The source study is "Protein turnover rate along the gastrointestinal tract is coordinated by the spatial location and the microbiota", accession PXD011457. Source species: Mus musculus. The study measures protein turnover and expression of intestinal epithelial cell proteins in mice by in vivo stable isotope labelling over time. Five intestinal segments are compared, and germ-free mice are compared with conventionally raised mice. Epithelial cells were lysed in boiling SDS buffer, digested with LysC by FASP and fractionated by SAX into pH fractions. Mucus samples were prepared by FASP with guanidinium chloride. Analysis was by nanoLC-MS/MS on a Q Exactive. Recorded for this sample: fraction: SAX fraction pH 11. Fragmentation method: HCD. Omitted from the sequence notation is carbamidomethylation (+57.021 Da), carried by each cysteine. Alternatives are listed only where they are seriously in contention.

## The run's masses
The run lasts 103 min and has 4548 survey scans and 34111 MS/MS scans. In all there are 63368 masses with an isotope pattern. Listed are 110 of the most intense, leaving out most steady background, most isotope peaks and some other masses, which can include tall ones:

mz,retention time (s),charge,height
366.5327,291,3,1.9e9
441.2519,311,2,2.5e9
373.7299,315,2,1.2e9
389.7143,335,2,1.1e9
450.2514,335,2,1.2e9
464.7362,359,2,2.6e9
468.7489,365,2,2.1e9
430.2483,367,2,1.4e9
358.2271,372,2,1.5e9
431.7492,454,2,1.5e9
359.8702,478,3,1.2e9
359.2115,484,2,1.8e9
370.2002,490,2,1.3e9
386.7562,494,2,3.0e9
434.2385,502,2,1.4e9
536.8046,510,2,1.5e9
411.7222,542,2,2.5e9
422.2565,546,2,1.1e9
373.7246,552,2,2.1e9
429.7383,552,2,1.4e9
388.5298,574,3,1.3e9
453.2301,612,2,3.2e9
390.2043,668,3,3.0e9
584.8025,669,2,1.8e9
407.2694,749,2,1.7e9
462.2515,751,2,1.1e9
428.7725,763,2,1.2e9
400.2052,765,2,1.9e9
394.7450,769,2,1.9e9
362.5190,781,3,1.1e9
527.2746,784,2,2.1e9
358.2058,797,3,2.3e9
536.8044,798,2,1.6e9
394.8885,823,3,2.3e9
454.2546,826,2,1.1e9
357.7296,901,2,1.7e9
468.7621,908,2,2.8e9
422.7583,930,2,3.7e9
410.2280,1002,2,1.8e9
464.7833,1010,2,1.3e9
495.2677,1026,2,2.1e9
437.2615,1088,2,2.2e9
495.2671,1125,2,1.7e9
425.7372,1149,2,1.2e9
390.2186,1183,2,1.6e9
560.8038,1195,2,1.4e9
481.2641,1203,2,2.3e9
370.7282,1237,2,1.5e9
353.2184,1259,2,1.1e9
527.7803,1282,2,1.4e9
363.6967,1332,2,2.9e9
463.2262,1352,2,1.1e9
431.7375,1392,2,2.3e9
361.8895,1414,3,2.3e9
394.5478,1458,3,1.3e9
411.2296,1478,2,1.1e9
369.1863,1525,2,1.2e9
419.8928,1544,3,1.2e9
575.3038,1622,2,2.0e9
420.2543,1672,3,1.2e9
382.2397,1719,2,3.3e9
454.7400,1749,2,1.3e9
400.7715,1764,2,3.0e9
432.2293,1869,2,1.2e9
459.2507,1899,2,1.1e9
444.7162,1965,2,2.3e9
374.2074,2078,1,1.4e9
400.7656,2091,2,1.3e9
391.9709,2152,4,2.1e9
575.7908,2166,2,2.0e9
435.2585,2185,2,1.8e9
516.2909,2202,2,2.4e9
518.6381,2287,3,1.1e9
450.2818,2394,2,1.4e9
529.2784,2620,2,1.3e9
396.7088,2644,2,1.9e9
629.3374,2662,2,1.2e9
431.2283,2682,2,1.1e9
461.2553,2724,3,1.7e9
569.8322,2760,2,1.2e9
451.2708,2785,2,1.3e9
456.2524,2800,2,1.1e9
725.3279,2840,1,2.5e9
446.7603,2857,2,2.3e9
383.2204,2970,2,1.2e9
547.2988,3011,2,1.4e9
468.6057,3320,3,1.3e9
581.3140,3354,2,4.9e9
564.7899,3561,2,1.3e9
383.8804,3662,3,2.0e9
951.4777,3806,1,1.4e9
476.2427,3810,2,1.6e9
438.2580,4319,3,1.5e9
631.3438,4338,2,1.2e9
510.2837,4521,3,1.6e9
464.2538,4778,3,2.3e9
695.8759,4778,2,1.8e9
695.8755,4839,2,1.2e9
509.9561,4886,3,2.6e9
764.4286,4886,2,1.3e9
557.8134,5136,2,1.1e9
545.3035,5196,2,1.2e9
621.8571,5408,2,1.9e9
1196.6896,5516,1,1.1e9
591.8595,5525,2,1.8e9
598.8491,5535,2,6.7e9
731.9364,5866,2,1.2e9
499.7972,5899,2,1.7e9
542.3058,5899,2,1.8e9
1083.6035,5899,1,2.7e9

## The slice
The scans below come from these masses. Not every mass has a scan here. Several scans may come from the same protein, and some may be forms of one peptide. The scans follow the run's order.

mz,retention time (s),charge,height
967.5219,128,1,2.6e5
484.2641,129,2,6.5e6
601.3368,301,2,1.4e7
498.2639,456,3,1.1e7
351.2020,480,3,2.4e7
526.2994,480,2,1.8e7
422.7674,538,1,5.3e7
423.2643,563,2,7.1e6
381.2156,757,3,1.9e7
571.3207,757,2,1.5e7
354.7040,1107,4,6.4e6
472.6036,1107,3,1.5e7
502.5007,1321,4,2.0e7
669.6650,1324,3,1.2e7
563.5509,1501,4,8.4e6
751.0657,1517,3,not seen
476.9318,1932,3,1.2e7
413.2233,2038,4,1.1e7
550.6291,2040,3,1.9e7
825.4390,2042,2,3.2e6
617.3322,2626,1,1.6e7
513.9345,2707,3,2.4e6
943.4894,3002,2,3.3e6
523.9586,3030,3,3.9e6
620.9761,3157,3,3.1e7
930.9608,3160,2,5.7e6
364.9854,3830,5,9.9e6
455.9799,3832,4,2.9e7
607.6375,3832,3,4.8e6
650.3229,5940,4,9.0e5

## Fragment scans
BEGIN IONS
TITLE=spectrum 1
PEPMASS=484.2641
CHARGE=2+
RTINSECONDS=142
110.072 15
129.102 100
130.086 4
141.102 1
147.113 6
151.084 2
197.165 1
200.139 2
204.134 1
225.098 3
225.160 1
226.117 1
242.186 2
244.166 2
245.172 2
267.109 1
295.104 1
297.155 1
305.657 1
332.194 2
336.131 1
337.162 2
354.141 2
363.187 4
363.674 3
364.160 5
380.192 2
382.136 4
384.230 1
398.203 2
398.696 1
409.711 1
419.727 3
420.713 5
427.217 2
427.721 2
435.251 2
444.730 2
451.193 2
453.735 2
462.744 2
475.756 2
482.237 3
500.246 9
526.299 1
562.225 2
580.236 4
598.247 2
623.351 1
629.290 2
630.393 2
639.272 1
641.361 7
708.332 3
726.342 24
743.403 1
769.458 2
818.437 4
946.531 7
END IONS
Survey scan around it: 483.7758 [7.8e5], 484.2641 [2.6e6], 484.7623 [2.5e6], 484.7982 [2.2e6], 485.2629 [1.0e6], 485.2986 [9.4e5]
Peak annotations:
- Imm-H, 110.072
- y1-18, 129.102
- y1-17, 130.086
- y1, 147.113
- b2-17, 225.160
- b2, 242.186
- int. EHS-18, 336.131
- int. EHS, 354.141
- y3, 363.187
- y6^2+, 363.674
- int. PEH, 364.160
- y7^2+, 427.721
- int. PEHS, 451.193
- precursor-17^2+, 475.756
- y4-18, 482.237
- y4, 500.246
- int. PEHSE, 580.236
- y5, 629.290
- y6-18, 708.332
- y6, 726.342
Peptide: IKPEHSEK (99%)

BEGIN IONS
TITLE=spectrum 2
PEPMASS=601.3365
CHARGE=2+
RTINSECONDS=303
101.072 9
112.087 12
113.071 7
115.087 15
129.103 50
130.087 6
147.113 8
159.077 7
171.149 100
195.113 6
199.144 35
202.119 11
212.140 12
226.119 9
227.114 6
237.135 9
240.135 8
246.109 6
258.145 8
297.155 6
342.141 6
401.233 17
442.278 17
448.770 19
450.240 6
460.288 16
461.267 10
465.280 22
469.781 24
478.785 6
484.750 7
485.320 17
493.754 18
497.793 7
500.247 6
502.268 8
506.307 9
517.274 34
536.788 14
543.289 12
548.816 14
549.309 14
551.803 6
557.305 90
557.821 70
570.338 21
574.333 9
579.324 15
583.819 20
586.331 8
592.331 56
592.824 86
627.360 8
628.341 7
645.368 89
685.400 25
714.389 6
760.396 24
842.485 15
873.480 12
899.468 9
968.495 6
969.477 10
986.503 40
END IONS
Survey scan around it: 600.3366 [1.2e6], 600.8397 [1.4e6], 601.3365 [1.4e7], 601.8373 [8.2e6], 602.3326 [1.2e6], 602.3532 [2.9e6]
Peak annotations:
- Imm-R-17, 112.087
- int. TG, 159.077
- a2, 171.149
- b2, 199.144
- y3-18, 246.109
- b4, 442.278
- y8-17^2+, 450.240
- b8-17^2+, 461.267
- b8^2+, 469.781
- y9-17^2+, 493.754
- y5-17, 500.247
- y9^2+, 502.268
- y5, 517.274
- y10-17^2+, 543.289
- b10^2+, 548.816
- y10^2+, 551.803
- b5, 557.305
- precursor-18^2+, 592.331
- precursor-17^2+, 592.824
- y6-18, 627.360
- y6-17, 628.341
- y6, 645.368
- b6, 685.400
- y7, 760.396
- y8-17, 899.468
- y9-17, 986.503
Peptide: VVSRDKPRTGS (99%)

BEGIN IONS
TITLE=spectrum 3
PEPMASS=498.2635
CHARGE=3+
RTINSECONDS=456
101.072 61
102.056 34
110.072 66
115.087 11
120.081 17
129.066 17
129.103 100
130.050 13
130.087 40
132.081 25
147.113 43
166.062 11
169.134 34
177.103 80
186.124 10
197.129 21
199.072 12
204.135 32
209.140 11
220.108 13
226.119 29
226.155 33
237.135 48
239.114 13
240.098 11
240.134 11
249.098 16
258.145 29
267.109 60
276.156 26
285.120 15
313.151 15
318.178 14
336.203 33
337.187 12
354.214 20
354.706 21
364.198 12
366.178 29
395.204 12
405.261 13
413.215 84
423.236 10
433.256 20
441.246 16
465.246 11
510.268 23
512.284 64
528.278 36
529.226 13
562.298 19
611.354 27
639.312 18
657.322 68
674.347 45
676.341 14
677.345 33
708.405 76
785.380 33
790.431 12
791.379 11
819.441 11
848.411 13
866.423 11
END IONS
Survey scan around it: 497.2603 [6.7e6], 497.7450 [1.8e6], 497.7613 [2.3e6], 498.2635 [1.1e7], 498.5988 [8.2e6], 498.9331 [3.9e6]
Peak annotations:
- Imm-Q, 101.072
- Imm-E, 102.056
- Imm-H, 110.072
- y1-18, 129.103
- y1-17, 130.087
- y1, 147.113
- int. PV-28, 169.134
- int. PV, 197.129
- int. VH-28, 209.140
- int. PQ, 226.119
- b2, 226.155
- int. VH, 237.135
- int. HE-28, 239.114
- int. HE-18, 249.098
- y2-18, 258.145
- int. HE, 267.109
- y2, 276.156
- int. PQS, 313.151
- b3-18, 336.203
- b3-17, 337.187
- b3, 354.214
- y6^2+, 354.706
- int. VHE, 366.178
- y3-18, 395.204
- y3, 413.215
- b4-18, 423.236
- int. PVVH, 433.256
- b4, 441.246
- int. VVHE, 465.246
- b5-18, 510.268
- y4, 512.284
- b5, 528.278
- int. PQSSE, 529.226
- int. PVVHE, 562.298
- y5, 611.354
- b6-18, 639.312
- b6, 657.322
- y6, 708.405
- b7, 785.380
- y7-17, 819.441
Peptide: KPQSSEQPVVHEK (99%)

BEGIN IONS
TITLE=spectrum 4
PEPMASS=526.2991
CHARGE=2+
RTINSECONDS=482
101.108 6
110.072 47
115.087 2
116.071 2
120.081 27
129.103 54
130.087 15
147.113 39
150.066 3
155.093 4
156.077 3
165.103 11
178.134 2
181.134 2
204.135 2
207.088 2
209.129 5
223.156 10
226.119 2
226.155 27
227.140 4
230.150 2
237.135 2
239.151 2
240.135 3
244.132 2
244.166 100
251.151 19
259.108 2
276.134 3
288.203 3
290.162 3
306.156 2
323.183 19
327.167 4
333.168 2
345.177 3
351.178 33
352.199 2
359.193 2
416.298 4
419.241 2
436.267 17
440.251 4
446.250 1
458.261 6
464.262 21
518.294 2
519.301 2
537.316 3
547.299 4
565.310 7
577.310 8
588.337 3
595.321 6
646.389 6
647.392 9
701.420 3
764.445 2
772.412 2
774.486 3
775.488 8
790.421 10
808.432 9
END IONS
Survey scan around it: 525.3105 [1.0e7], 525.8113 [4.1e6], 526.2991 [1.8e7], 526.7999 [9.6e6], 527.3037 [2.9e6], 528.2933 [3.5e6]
Peak annotations:
- Imm-K, 101.108
- Imm-H, 110.072
- y1-18, 129.103
- y1-17, 130.087
- y1, 147.113
- int. HL-28, 223.156
- y2-18, 226.155
- y2-17, 227.140
- int. TK, 230.150
- int. VH, 237.135
- int. KD, 244.132
- y2, 244.166
- int. HL, 251.151
- a4, 323.183
- int. TKD-18, 327.167
- b4-18, 333.168
- int. TKD, 345.177
- b4, 351.178
- int. HLT, 352.199
- y3, 359.193
- a5, 436.267
- b5-18, 446.250
- int. LTKD, 458.261
- b5, 464.262
- a6, 537.316
- b6-18, 547.299
- b6, 565.310
- y5, 588.337
- y6, 701.420
- b8-18, 790.421
- b8, 808.432
Peptide: GGVHLTKDPK (99%)

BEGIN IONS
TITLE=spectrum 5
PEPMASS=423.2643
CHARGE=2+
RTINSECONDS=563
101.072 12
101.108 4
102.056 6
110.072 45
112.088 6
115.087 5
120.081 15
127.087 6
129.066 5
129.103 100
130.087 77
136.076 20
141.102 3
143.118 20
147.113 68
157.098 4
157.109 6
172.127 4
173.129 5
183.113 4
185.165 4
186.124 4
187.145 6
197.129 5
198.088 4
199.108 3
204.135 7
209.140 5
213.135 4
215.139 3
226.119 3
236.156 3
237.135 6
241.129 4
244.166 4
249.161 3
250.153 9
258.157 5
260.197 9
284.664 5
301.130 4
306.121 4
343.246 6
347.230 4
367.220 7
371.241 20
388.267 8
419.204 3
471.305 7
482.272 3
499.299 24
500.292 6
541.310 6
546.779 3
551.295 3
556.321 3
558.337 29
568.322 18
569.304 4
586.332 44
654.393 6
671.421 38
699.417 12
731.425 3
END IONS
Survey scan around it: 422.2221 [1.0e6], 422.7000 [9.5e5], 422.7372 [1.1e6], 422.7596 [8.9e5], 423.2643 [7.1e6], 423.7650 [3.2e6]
Peak annotations:
- Imm-Q, 101.072
- Imm-K, 101.108
- Imm-R-17, 112.088
- y1-18, 129.103
- y1-17, 130.087
- y1, 147.113
- int. TI-28, 187.145
- int. TI-18, 197.129
- int. TI, 215.139
- b2-17, 241.129
- b4^2+, 250.153
- b2, 258.157
- y2, 260.197
- b5-18^2+, 284.664
- a3, 343.246
- y3, 347.230
- b3, 371.241
- a4, 471.305
- b4-17, 482.272
- b4, 499.299
- a5, 558.337
- b5-18, 568.322
- b5-17, 569.304
- b5, 586.332
- a6, 671.421
- b6, 699.417
Peptide: RTIQSLK (99%)

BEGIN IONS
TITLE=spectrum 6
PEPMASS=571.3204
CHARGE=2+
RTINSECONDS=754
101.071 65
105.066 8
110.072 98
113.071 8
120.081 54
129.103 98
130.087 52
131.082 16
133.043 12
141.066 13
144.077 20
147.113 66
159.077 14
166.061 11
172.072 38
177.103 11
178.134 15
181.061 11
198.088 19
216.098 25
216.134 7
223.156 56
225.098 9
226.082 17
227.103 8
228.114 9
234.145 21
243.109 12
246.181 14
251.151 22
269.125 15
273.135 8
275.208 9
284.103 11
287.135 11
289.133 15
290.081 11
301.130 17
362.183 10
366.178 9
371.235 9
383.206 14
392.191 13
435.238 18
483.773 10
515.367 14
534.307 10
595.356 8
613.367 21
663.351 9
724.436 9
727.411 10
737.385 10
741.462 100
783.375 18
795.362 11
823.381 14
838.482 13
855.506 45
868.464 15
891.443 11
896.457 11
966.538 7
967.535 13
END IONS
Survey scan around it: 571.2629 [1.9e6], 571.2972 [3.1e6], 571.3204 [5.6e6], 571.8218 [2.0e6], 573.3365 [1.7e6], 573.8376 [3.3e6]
Peak annotations:
- Imm-Q, 101.071
- y1-18, 129.103
- y1-17, 130.087
- a2, 131.082
- b2-18, 141.066
- y1, 147.113
- b2, 159.077
- y2, 246.181
- b3-18, 269.125
- b3, 287.135
- y6^2+, 371.235
- int. PER, 383.206
- b7^2+, 392.191
- y8-17^2+, 483.773
- y4, 515.367
- int. PERIV, 595.356
- y6-17, 724.436
- y6, 741.462
- b7, 783.375
- y7-17, 838.482
- y7, 855.506
- a8, 868.464
- b8, 896.457
- y8-17, 966.538
Peptide: ASQNPERIVK (99%)

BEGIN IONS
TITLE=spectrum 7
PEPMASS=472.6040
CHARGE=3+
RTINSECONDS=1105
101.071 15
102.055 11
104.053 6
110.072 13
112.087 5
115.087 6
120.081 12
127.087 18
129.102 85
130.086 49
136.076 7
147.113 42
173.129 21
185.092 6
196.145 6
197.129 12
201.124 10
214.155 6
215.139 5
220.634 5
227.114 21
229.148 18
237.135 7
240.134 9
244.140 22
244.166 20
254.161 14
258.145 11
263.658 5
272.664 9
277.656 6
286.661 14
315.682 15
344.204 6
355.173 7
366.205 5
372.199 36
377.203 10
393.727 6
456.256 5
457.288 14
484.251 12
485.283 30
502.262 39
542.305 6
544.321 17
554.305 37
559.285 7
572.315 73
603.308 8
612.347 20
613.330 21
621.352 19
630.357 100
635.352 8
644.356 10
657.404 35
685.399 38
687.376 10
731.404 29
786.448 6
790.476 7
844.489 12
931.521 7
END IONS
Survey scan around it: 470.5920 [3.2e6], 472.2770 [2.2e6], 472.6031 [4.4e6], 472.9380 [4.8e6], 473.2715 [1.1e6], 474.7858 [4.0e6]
Peak annotations:
- Imm-Q, 101.071
- Imm-E, 102.055
- Imm-R-17, 112.087
- y1-18, 129.102
- y1-17, 130.086
- y1, 147.113
- int. LS-28, 173.129
- int. LT-18, 197.129
- int. LS, 201.124
- int. LT, 215.139
- b2-17, 227.114
- b2, 244.140
- int. PR, 254.161
- y2-18, 258.145
- b5-18^2+, 277.656
- b5^2+, 286.661
- y5^2+, 315.682
- a3, 344.204
- b3-17, 355.173
- y6^2+, 366.205
- b3, 372.199
- y3, 377.203
- b7^2+, 393.727
- int. TPRT, 456.256
- a4, 457.288
- int. PRTE, 484.251
- b4, 485.283
- a5, 544.321
- b5-18, 554.305
- b5, 572.315
- y5-18, 612.347
- y5-17, 613.330
- y5, 630.357
- b11^2+, 635.352
- a6, 657.404
- b6, 685.399
- y6, 731.404
- b7, 786.448
- y7, 844.489
- y8, 931.521
Peptide: SRQLSLTPRTEK (99%)

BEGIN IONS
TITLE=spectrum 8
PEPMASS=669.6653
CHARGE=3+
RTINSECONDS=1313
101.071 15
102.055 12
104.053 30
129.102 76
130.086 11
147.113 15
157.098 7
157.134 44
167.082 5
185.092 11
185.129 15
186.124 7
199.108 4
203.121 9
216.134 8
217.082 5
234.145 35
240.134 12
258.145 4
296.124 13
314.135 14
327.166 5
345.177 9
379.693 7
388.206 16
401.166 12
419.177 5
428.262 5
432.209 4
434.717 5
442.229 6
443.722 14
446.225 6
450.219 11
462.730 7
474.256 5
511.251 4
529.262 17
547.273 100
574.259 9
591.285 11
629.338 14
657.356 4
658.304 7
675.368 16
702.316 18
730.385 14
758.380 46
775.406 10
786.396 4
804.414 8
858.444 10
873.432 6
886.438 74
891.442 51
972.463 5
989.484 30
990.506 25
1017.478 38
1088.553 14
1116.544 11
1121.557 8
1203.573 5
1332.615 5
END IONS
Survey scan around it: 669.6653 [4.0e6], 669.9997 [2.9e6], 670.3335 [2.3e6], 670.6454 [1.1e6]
Peak annotations:
- Imm-Q, 101.071
- Imm-E, 102.055
- Imm-M, 104.053
- y1-18, 129.102
- y1-17, 130.086
- y1, 147.113
- int. PS-28, 157.098
- a2, 157.134
- int. PS-18, 167.082
- int. PS, 185.092
- b2, 185.129
- y2-18, 216.134
- int. SE, 217.082
- y2, 234.145
- int. EK-18, 240.134
- int. EK, 258.145
- int. PSE-18, 296.124
- int. PSE, 314.135
- y3-18, 345.177
- b7^2+, 379.693
- int. PSES, 401.166
- b4, 428.262
- y4-18, 432.209
- b8-18^2+, 434.717
- int. SEKP, 442.229
- b8^2+, 443.722
- y8^2+, 446.225
- y4, 450.219
- y5-18, 529.262
- y5, 547.273
- b6, 629.338
- y6-18, 657.356
- b12-17^2+, 658.304
- y6, 675.368
- a7, 730.385
- b7, 758.380
- y7-18, 786.396
- y7, 804.414
- a8, 858.444
- y8-18, 873.432
- b8, 886.438
- y8, 891.442
- a9, 989.484
- y9, 990.506
- b9, 1017.478
- a10, 1088.553
- b10, 1116.544
- y10, 1121.557
- b11, 1203.573
- b12, 1332.615
Peptide: ALSRSNEQMVSEKPSESK (99%)

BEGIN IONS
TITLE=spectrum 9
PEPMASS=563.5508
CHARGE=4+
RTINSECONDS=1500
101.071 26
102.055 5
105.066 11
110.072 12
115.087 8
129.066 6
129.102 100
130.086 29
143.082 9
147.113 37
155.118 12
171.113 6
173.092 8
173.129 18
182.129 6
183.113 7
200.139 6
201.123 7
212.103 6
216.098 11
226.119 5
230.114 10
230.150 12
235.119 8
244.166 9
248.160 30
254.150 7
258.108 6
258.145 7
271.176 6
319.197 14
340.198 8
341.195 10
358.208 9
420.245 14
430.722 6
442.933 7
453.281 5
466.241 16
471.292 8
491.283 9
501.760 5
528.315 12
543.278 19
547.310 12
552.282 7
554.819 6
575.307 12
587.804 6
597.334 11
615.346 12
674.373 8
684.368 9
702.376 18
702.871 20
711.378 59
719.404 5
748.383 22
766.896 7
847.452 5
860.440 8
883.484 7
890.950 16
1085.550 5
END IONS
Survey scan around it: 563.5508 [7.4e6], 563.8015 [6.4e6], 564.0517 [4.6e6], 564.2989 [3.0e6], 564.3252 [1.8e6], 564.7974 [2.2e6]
Peak annotations:
- Imm-Q, 101.071
- Imm-E, 102.055
- Imm-H, 110.072
- int. AA-28, 115.087
- y1-18, 129.102
- y1-17, 130.086
- int. AA, 143.082
- y1, 147.113
- int. LG, 171.113
- int. AT, 173.092
- int. SL-28, 173.129
- b2-18, 182.129
- b2-17, 183.113
- b2, 200.139
- int. SL, 201.123
- int. AAS-18, 212.103
- int. SQ, 216.098
- int. QP, 226.119
- int. AAS, 230.114
- y2-18, 230.150
- int. PH, 235.119
- y2, 248.160
- b3-17, 254.150
- int. GEA, 258.108
- int. SLG, 258.145
- b3, 271.176
- y3, 319.197
- b4-18, 340.198
- int. PSR, 341.195
- b4, 358.208
- y4, 420.245
- b5-18, 453.281
- b5, 471.292
- y5, 491.283
- b6, 528.315
- int. PSRPH, 575.307
- b7-18, 597.334
- b7, 615.346
- int. PSRPHV, 674.373
- b8-18, 684.368
- b8, 702.376
- b14^2+, 702.871
- y14^2+, 711.378
- y8, 748.383
- y15-17^2+, 766.896
- y9, 847.452
- y18^2+, 890.950
Peptide: KAASLGSSQPSRPHVGEAATATK (99%)

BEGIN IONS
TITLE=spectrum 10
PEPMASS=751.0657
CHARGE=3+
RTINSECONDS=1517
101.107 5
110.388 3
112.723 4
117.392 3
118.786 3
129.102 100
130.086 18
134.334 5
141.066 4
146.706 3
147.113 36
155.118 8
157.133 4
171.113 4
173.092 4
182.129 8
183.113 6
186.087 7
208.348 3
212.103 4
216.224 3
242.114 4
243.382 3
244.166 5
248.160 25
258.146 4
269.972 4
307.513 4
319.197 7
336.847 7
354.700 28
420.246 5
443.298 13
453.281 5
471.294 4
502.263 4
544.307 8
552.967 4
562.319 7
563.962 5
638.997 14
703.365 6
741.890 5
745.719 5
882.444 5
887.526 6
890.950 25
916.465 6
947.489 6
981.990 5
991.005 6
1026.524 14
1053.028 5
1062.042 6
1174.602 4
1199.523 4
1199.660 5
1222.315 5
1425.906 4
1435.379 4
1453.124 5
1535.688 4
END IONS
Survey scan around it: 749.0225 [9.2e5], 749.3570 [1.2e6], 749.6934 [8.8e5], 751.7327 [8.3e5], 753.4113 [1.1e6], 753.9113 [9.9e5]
The same neutral mass as scan 9, at another charge and at about the same time. Recurring here: scan 9's b5, y1, y2, y3, y4 and y18^2+.
Peak annotations:
- a1, 101.107
- y1-18, 129.102
- y1-17, 130.086
- y1, 147.113
- b2-18, 182.129
- b2-17, 183.113
- y2, 248.160
- int. SLG, 258.146
- y3, 319.197
- y4, 420.246
- a5, 443.298
- b5-18, 453.281
- b5, 471.294
- y6-18, 544.307
- y6, 562.319
- y18-17^2+, 882.444
- y18^2+, 890.950
- b19^2+, 916.465
- y19^2+, 947.489
- y20-18^2+, 981.990
- y20^2+, 991.005
- y21^2+, 1026.524
- b22^2+, 1053.028
- y22^2+, 1062.042
Peptide: KAASLGSSQPSRPHVGEAATATK (90%)

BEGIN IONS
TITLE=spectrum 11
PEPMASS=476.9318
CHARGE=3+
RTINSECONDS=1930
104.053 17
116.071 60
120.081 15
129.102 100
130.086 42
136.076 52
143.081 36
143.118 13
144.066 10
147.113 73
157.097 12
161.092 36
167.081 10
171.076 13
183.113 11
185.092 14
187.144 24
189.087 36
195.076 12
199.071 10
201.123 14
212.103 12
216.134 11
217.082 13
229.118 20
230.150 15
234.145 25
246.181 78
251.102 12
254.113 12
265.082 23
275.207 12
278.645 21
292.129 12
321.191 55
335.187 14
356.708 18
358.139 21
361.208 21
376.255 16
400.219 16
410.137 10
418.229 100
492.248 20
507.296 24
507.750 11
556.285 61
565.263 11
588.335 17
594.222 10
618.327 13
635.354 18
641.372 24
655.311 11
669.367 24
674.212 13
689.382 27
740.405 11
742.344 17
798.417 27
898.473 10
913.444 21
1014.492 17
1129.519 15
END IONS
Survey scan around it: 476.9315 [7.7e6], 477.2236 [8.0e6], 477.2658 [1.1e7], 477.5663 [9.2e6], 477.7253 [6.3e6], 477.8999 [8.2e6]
Peak annotations:
- y1-18, 129.102
- y1-17, 130.086
- y1, 147.113
- a2, 157.097
- y3^2+, 161.092
- b2-18, 167.081
- b2, 185.092
- y2-18, 216.134
- y2, 234.145
- b5^2+, 278.645
- b6^2+, 335.187
- y4-18, 400.219
- y4, 418.229
- b5, 556.285
- y6, 588.335
- a6, 641.372
- b6, 669.367
- y7, 689.382
- b7, 740.405
- b9, 898.473
Peptide: PSRTNLATGLPSSK (99%)

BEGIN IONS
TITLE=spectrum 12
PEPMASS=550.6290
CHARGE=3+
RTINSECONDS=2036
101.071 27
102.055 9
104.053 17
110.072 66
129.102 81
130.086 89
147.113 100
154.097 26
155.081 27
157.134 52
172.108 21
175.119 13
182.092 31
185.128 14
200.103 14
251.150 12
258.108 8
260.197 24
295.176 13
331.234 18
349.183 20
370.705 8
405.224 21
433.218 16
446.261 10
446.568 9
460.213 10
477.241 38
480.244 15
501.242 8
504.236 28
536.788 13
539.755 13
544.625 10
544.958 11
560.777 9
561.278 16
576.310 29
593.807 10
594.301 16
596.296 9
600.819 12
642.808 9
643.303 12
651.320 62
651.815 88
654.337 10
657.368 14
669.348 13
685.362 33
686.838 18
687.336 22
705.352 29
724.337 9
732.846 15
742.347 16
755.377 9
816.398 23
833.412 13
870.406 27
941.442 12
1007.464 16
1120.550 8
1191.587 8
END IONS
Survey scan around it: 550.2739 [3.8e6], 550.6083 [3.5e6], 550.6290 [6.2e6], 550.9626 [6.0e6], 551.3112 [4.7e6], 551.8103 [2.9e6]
Peak annotations:
- a1, 101.071
- Imm-H, 110.072
- y1-18, 129.102
- y1-17, 130.086
- y1, 147.113
- a2, 172.108
- b2-18, 182.092
- b2, 200.103
- int. LH, 251.150
- y2, 260.197
- b3-18, 295.176
- y3, 331.234
- b4-17, 433.218
- y4, 446.261
- y12^3+, 446.568
- b9-17^2+, 480.244
- y10^2+, 536.788
- precursor-18^3+, 544.625
- precursor-17^3+, 544.958
- b11-18^2+, 593.807
- b11-17^2+, 594.301
- y11^2+, 600.819
- b12-18^2+, 651.320
- b12-17^2+, 651.815
- y12^2+, 669.348
- b13-18^2+, 686.838
- b13-17^2+, 687.336
Peptide: QALHQARGNLDDALK (99%)
Probable co-eluting peptide: ALSRQEMQEVQSSR/3 at m/z 550.27, with y1 175.119, b2 185.128, y3 349.183, y4 477.241, y5 576.310, b6 685.362, y6 705.352, b7 816.398, y7 833.412

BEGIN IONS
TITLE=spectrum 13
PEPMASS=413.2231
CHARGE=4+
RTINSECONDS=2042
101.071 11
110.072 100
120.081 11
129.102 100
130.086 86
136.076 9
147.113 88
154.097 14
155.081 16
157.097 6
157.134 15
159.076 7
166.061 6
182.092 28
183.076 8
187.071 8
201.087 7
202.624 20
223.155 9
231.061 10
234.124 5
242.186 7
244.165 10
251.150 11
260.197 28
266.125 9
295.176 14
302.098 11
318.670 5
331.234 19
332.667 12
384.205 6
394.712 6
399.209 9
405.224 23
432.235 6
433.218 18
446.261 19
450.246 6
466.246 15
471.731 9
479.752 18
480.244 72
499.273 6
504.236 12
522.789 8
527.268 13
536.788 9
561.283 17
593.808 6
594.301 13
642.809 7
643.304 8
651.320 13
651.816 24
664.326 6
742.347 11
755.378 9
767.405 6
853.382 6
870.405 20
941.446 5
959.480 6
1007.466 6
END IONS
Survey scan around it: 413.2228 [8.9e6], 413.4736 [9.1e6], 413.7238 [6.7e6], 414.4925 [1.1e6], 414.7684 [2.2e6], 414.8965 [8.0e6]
Same neutral mass as scan 12, at another charge and at about the same time. Recurring here: that scan's y1, y2, y3, y4 and y10^2+.
Peak annotations:
- a1, 101.071
- Imm-H, 110.072
- y1-18, 129.102
- y1-17, 130.086
- y1, 147.113
- int. DA-28, 159.076
- b2-18, 182.092
- b2-17, 183.076
- int. DA, 187.071
- int. LH-28, 223.155
- int. DD, 231.061
- y2-18, 242.186
- int. LH, 251.150
- y2, 260.197
- int. HQ, 266.125
- b3-18, 295.176
- int. DDA, 302.098
- y3, 331.234
- y7^2+, 394.712
- int. ARGN, 399.209
- b4-18, 432.235
- b4-17, 433.218
- y4, 446.261
- b4, 450.246
- b9-18^2+, 479.752
- b9-17^2+, 480.244
- y10^2+, 536.788
- y5, 561.283
- b11-18^2+, 593.808
- b11-17^2+, 594.301
- b12-18^2+, 651.320
- b12-17^2+, 651.816
- b9-17, 959.480
Peptide: QALHQARGNLDDALK (99%)

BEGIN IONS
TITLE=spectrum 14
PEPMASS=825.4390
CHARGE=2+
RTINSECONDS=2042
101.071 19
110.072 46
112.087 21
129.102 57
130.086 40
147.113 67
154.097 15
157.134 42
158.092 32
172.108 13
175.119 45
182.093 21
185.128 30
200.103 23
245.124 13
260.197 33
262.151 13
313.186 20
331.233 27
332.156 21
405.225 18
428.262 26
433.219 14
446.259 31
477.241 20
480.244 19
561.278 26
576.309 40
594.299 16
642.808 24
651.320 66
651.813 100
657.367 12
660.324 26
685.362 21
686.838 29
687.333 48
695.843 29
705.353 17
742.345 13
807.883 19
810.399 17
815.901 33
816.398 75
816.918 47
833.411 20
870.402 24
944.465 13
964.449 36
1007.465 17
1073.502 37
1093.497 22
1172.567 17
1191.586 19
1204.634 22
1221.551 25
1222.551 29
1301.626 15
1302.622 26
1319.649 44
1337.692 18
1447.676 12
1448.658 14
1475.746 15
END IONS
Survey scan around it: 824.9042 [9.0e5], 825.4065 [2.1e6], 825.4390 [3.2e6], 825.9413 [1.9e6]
Same neutral mass as scan 13, at another charge and at about the same time. Recurring here: scan 13's y1, y2, y3 and y4.
Peak annotations:
- a1, 101.071
- Imm-H, 110.072
- Imm-R-17, 112.087
- y1-18, 129.102
- y1-17, 130.086
- y1, 147.113
- int. AL-28, 157.134
- a2, 172.108
- b2-18, 182.093
- int. AL, 185.128
- b2, 200.103
- y2, 260.197
- b3, 313.186
- y3, 331.233
- b4-17, 433.219
- y4, 446.259
- b9-17^2+, 480.244
- b11-17^2+, 594.299
- b12-18^2+, 651.320
- b12-17^2+, 651.813
- b12^2+, 660.324
- b13-18^2+, 686.838
- b13-17^2+, 687.333
- b13^2+, 695.843
- precursor-17^2+, 816.918
- b12-18, 1301.626
- b12-17, 1302.622
- b12, 1319.649
- y12, 1337.692
Peptide: QALHQARGNLDDALK (99%)

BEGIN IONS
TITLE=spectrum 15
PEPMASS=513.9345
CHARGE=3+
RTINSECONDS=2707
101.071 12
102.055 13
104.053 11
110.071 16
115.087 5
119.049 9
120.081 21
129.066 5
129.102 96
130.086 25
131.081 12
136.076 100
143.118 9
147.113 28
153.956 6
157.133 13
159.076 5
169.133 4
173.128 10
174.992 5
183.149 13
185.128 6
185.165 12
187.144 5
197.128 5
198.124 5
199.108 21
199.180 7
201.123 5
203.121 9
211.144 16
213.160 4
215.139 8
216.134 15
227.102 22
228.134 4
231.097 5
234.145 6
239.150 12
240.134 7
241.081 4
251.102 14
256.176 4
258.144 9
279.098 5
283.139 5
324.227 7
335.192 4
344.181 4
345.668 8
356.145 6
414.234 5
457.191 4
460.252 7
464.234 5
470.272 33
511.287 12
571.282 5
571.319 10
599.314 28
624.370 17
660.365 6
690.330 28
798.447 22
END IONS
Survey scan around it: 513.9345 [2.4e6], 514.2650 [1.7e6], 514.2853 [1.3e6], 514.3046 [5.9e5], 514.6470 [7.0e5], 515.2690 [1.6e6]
Peak annotations:
- Imm-E, 102.055
- y1-18, 129.102
- y1-17, 130.086
- y1, 147.113
- y2-18, 216.134
- y2, 234.145
- b3-18, 283.139
- y3, 335.192
- y6^2+, 345.668
- y4, 464.234
- b5, 511.287
- b6, 624.370
- y6, 690.330
Peptide: DGKPLLPEPEETSK (99%)

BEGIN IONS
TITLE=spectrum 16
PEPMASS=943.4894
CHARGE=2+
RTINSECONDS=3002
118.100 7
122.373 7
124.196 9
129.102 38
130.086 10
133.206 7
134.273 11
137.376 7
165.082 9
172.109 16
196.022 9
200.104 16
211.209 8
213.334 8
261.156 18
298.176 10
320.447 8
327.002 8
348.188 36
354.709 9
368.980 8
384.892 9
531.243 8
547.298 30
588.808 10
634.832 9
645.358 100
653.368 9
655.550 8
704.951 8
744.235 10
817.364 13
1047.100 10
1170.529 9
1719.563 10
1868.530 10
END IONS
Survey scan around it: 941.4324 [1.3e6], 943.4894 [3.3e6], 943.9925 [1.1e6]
Peak annotations: none
Peptide: no reliable match

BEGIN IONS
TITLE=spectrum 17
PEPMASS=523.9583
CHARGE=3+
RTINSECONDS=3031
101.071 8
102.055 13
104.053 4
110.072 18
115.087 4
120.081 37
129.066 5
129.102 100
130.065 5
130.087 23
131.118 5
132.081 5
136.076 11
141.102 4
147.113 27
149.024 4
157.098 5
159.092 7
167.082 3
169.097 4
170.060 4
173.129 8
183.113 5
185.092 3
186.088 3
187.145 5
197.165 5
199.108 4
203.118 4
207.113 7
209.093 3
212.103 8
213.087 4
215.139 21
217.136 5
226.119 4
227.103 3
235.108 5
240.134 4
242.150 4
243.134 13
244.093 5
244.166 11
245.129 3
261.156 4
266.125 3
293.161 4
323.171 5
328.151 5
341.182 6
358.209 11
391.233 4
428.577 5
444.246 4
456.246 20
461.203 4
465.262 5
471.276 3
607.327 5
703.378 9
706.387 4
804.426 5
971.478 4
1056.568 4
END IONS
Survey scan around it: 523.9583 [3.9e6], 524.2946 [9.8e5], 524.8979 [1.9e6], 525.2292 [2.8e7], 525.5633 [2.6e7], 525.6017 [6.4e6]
Peak annotations:
- Imm-Q, 101.071
- Imm-E, 102.055
- y1-18, 129.102
- y1-17, 130.087
- y1, 147.113
- y2, 261.156
- y3-17, 341.182
- y3, 358.209
- b12-18^2+, 703.378
Peptide: KLQDEIDRTLPNK (90%)

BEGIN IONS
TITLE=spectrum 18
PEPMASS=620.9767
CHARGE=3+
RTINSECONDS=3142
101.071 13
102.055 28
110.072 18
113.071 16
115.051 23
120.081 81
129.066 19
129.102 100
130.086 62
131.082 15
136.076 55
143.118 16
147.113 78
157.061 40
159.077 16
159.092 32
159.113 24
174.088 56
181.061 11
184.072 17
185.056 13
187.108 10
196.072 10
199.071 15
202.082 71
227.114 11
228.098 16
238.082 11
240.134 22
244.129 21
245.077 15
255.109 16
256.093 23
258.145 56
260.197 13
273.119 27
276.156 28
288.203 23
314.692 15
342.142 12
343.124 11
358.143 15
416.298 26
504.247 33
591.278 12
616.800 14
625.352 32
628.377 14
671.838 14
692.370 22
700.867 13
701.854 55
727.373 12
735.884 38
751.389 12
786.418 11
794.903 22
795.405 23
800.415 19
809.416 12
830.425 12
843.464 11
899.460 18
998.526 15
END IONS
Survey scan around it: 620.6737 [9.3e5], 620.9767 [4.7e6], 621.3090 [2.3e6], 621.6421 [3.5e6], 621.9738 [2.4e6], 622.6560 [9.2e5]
Peak annotations:
- Imm-Q, 101.071
- Imm-E, 102.055
- y1-18, 129.102
- y1-17, 130.086
- y1, 147.113
- a2, 174.088
- b2-18, 184.072
- b2-17, 185.056
- b2, 202.082
- int. SVG, 244.129
- b3-18, 255.109
- b3-17, 256.093
- y2-18, 258.145
- b3, 273.119
- y2, 276.156
- b4-18, 342.142
- b4-17, 343.124
- int. PME, 358.143
- y4, 504.247
- y5, 591.278
- y10^2+, 616.800
- y12^2+, 701.854
- y13^2+, 751.389
- y14^2+, 794.903
- y14^2+ iso1, 795.405
- y15^2+, 830.425
Peptide: NSASVGIIQRDESPMEK (99%)

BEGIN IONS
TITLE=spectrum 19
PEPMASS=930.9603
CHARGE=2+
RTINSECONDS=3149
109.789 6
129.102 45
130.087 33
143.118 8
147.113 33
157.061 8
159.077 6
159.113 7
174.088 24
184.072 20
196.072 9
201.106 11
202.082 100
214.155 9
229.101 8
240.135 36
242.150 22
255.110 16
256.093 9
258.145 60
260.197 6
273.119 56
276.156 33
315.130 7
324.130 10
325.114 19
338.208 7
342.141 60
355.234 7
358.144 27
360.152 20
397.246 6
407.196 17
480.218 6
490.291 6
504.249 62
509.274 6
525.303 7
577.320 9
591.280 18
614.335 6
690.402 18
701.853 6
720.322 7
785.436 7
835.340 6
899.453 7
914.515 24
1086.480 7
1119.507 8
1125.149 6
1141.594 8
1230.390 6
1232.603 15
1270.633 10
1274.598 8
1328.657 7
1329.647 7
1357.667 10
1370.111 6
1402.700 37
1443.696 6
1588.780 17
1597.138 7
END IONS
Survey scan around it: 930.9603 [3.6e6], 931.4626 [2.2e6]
The same neutral mass as scan 18, in a different charge state and at about the same time. Recurring here: that scan's b2, b3, y1, y2, y4, y5 and y12^2+.
Peak annotations:
- y1-18, 129.102
- y1-17, 130.087
- y1, 147.113
- int. SA, 159.077
- a2, 174.088
- b2-18, 184.072
- int. PM-28, 201.106
- b2, 202.082
- int. IQ-28, 214.155
- int. PM, 229.101
- int. IQ, 242.150
- b3-18, 255.110
- b3-17, 256.093
- y2-18, 258.145
- b3, 273.119
- y2, 276.156
- b4-18, 342.141
- int. IIQ, 355.234
- int. PME, 358.144
- b4, 360.152
- y3, 407.196
- y4, 504.249
- y5, 591.280
- y12^2+, 701.853
- y6, 720.322
- y9, 1119.507
- b11, 1141.594
- y10, 1232.603
- b12, 1270.633
- y11-17, 1328.657
- b13, 1357.667
- y12, 1402.700
Peptide: NSASVGIIQRDESPMEK (99%)

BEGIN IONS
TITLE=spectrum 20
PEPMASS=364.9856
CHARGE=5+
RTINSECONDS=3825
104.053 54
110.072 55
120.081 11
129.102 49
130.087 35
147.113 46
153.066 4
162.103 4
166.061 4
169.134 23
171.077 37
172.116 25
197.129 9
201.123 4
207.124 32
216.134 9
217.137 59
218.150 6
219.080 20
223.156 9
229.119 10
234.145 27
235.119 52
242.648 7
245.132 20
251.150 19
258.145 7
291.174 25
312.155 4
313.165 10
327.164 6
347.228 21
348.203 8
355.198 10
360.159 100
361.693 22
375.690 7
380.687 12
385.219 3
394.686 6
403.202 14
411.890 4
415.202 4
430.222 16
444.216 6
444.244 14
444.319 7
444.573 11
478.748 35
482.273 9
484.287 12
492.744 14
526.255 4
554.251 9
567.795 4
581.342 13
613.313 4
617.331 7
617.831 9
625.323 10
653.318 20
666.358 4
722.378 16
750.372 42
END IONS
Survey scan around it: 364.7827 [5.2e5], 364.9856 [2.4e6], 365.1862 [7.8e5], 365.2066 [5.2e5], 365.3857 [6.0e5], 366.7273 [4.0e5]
Peak annotations:
- Imm-M, 104.053
- Imm-H, 110.072
- y1-18, 129.102
- y1-17, 130.087
- y1, 147.113
- y4^3+, 162.103
- int. PV-28, 169.134
- int. PV, 197.129
- int. LS, 201.123
- int. HP-28, 207.124
- y2-18, 216.134
- a2, 217.137
- int. HL-28, 223.156
- int. ID, 229.119
- y2, 234.145
- int. HP, 235.119
- y4^2+, 242.648
- b2, 245.132
- int. HL, 251.150
- y5^2+, 291.174
- y3, 347.228
- int. PHL, 348.203
- b3, 360.159
- int. VER, 385.219
- y10^3+, 411.890
- y11^3+, 444.244
- int. PVER, 482.273
- y4, 484.287
- int. ERMH, 554.251
- y9^2+, 567.795
- y5, 581.342
- int. PVERM, 613.313
- y10^2+, 617.331
- y10^2+ iso1, 617.831
- y12-18^2+, 722.378
- int. PVERMH, 750.372
Peptide: MIDMPVERMHPHLSK (99%)

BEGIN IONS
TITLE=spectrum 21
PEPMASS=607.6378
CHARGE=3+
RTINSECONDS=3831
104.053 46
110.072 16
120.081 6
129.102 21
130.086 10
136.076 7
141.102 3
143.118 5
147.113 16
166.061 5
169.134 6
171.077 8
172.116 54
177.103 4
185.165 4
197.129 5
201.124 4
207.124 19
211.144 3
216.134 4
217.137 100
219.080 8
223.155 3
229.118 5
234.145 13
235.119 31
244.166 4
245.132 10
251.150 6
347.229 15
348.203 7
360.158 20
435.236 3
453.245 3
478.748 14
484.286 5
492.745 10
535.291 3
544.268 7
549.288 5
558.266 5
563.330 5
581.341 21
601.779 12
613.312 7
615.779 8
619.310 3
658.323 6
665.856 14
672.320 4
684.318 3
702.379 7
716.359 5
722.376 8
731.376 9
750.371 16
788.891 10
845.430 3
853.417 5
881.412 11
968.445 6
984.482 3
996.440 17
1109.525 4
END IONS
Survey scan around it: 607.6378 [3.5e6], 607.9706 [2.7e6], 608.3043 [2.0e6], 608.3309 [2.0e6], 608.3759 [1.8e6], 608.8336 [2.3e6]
Same neutral mass as scan 20, in a different charge state and at about the same time. The peaks in common include scan 20's b2, b3, y1, y2, y3, y4 and y5.
Peak annotations:
- Imm-M, 104.053
- Imm-H, 110.072
- y1-18, 129.102
- y1-17, 130.086
- y1, 147.113
- int. PV-28, 169.134
- int. PV, 197.129
- int. LS, 201.124
- int. HP-28, 207.124
- y2-18, 216.134
- a2, 217.137
- int. HL-28, 223.155
- int. ID, 229.118
- y2, 234.145
- int. HP, 235.119
- b2, 245.132
- int. HL, 251.150
- y3, 347.229
- int. PHL, 348.203
- b3, 360.158
- int. PHLS, 435.236
- y4, 484.286
- y5-18, 563.330
- y5, 581.341
- int. PVERM, 613.312
- y11^2+, 665.856
- y12-18^2+, 722.376
- y12^2+, 731.376
- int. PVERMH, 750.371
- y13^2+, 788.891
- y14^2+, 845.430
Peptide: MIDMPVERMHPHLSK (99%)

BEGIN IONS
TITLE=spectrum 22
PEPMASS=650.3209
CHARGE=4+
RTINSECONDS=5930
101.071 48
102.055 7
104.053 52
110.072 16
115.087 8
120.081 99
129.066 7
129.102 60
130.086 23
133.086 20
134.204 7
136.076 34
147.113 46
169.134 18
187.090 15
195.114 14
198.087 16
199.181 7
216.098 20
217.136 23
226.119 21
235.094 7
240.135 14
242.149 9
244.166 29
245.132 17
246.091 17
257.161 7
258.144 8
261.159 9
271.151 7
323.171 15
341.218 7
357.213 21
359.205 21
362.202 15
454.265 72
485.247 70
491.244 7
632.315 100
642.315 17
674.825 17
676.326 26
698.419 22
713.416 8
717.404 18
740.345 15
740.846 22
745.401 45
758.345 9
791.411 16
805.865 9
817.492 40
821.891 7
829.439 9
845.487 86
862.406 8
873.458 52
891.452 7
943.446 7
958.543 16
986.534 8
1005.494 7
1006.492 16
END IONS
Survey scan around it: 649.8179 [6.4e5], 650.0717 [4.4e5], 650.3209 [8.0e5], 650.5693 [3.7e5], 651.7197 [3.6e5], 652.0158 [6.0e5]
Peak annotations:
- Imm-Q, 101.071
- Imm-E, 102.055
- Imm-M, 104.053
- Imm-F, 120.081
- y1-18, 129.102
- y1-17, 130.086
- y1, 147.113
- int. NT-18, 198.087
- int. NT, 216.098
- int. LM-28, 217.136
- int. LQ, 242.149
- int. LM, 245.132
- int. MN, 246.091
- y2-18, 257.161
- y2-17, 258.144
- int. FL, 261.159
- b2, 271.151
- y3, 362.202
- b4, 485.247
- y4, 491.244
- b5, 632.315
- y12^2+, 674.825
- y6, 676.326
- a6, 717.404
- y13^2+, 740.345
- y13^2+ iso1, 740.846
- b6, 745.401
- y14^2+, 805.865
- y15^2+, 862.406
- b7, 873.458
- y8, 891.452
- a8, 958.543
- b8, 986.534
- y9, 1005.494
- y9 iso1, 1006.492
Peptide: NRVDFLQLMMNTQNSKGQESQK isolated at M+2 (99%)

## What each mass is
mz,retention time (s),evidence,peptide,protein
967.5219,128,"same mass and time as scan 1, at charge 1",IKPEHSEK,Cast
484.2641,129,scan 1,IKPEHSEK,Cast
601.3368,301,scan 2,VVSRDKPRTGS,Cyp3a25
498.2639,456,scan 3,KPQSSEQPVVHEK,Cast
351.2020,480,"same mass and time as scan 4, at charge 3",GGVHLTKDPK,Suclg2
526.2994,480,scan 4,GGVHLTKDPK,Suclg2
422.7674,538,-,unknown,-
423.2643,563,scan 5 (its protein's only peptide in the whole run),RTIQSLK,Otud4 (rests on one peptide)
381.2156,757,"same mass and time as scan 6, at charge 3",ASQNPERIVK,Mrpl39
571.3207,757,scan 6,ASQNPERIVK,Mrpl39
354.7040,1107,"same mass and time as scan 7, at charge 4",SRQLSLTPRTEK,Mrpl39
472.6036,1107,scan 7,SRQLSLTPRTEK,Mrpl39
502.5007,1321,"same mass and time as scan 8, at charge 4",ALSRSNEQMVSEKPSESK,Cast
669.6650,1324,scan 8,ALSRSNEQMVSEKPSESK,Cast
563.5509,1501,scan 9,KAASLGSSQPSRPHVGEAATATK,Cast
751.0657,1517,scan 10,KAASLGSSQPSRPHVGEAATATK,Cast
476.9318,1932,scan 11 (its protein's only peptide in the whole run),PSRTNLATGLPSSK,Tmem230 (rests on one peptide)
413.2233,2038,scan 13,QALHQARGNLDDALK,Nub1
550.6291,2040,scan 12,QALHQARGNLDDALK,Nub1
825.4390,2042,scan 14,QALHQARGNLDDALK,Nub1
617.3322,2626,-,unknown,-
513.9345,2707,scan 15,DGKPLLPEPEETSK,Cast
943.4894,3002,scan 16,unknown,-
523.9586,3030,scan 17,KLQDEIDRTLPNK,Cyp3a25
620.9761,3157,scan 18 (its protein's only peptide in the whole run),NSASVGIIQRDESPMEK,Gpat3 (rests on one peptide)
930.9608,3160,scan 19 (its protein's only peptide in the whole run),NSASVGIIQRDESPMEK,Gpat3 (rests on one peptide)
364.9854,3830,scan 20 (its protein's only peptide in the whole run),MIDMPVERMHPHLSK,Rnps1 (rests on one peptide)
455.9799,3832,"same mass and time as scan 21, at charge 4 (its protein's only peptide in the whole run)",MIDMPVERMHPHLSK,Rnps1 (rests on one peptide)
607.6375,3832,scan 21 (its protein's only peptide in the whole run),MIDMPVERMHPHLSK,Rnps1 (rests on one peptide)
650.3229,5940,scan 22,NRVDFLQLMMNTQNSKGQESQK isolated at M+2,Cyp3a25

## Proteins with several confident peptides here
- Scans 1, 3, 8, 9, 10 and 15: 5 peptides of Calpastatin (Cast, P51125). These scans cover residues 48-70, 117-129, 161-178, 428-441 and 677-684 of its 788 residues.
- Scans 2, 17 and 22: 3 peptides of Cytochrome P450 3A25 (Cyp3a25, O09158). These scans cover residues 267-288, 330-342 and 493-503 of its 503 residues.
- Scans 6 and 7: 2 peptides of Large ribosomal subunit protein mL39 (Mrpl39, Q9JKF7). These scans cover residues 50-61 and 241-250 of its 336 residues.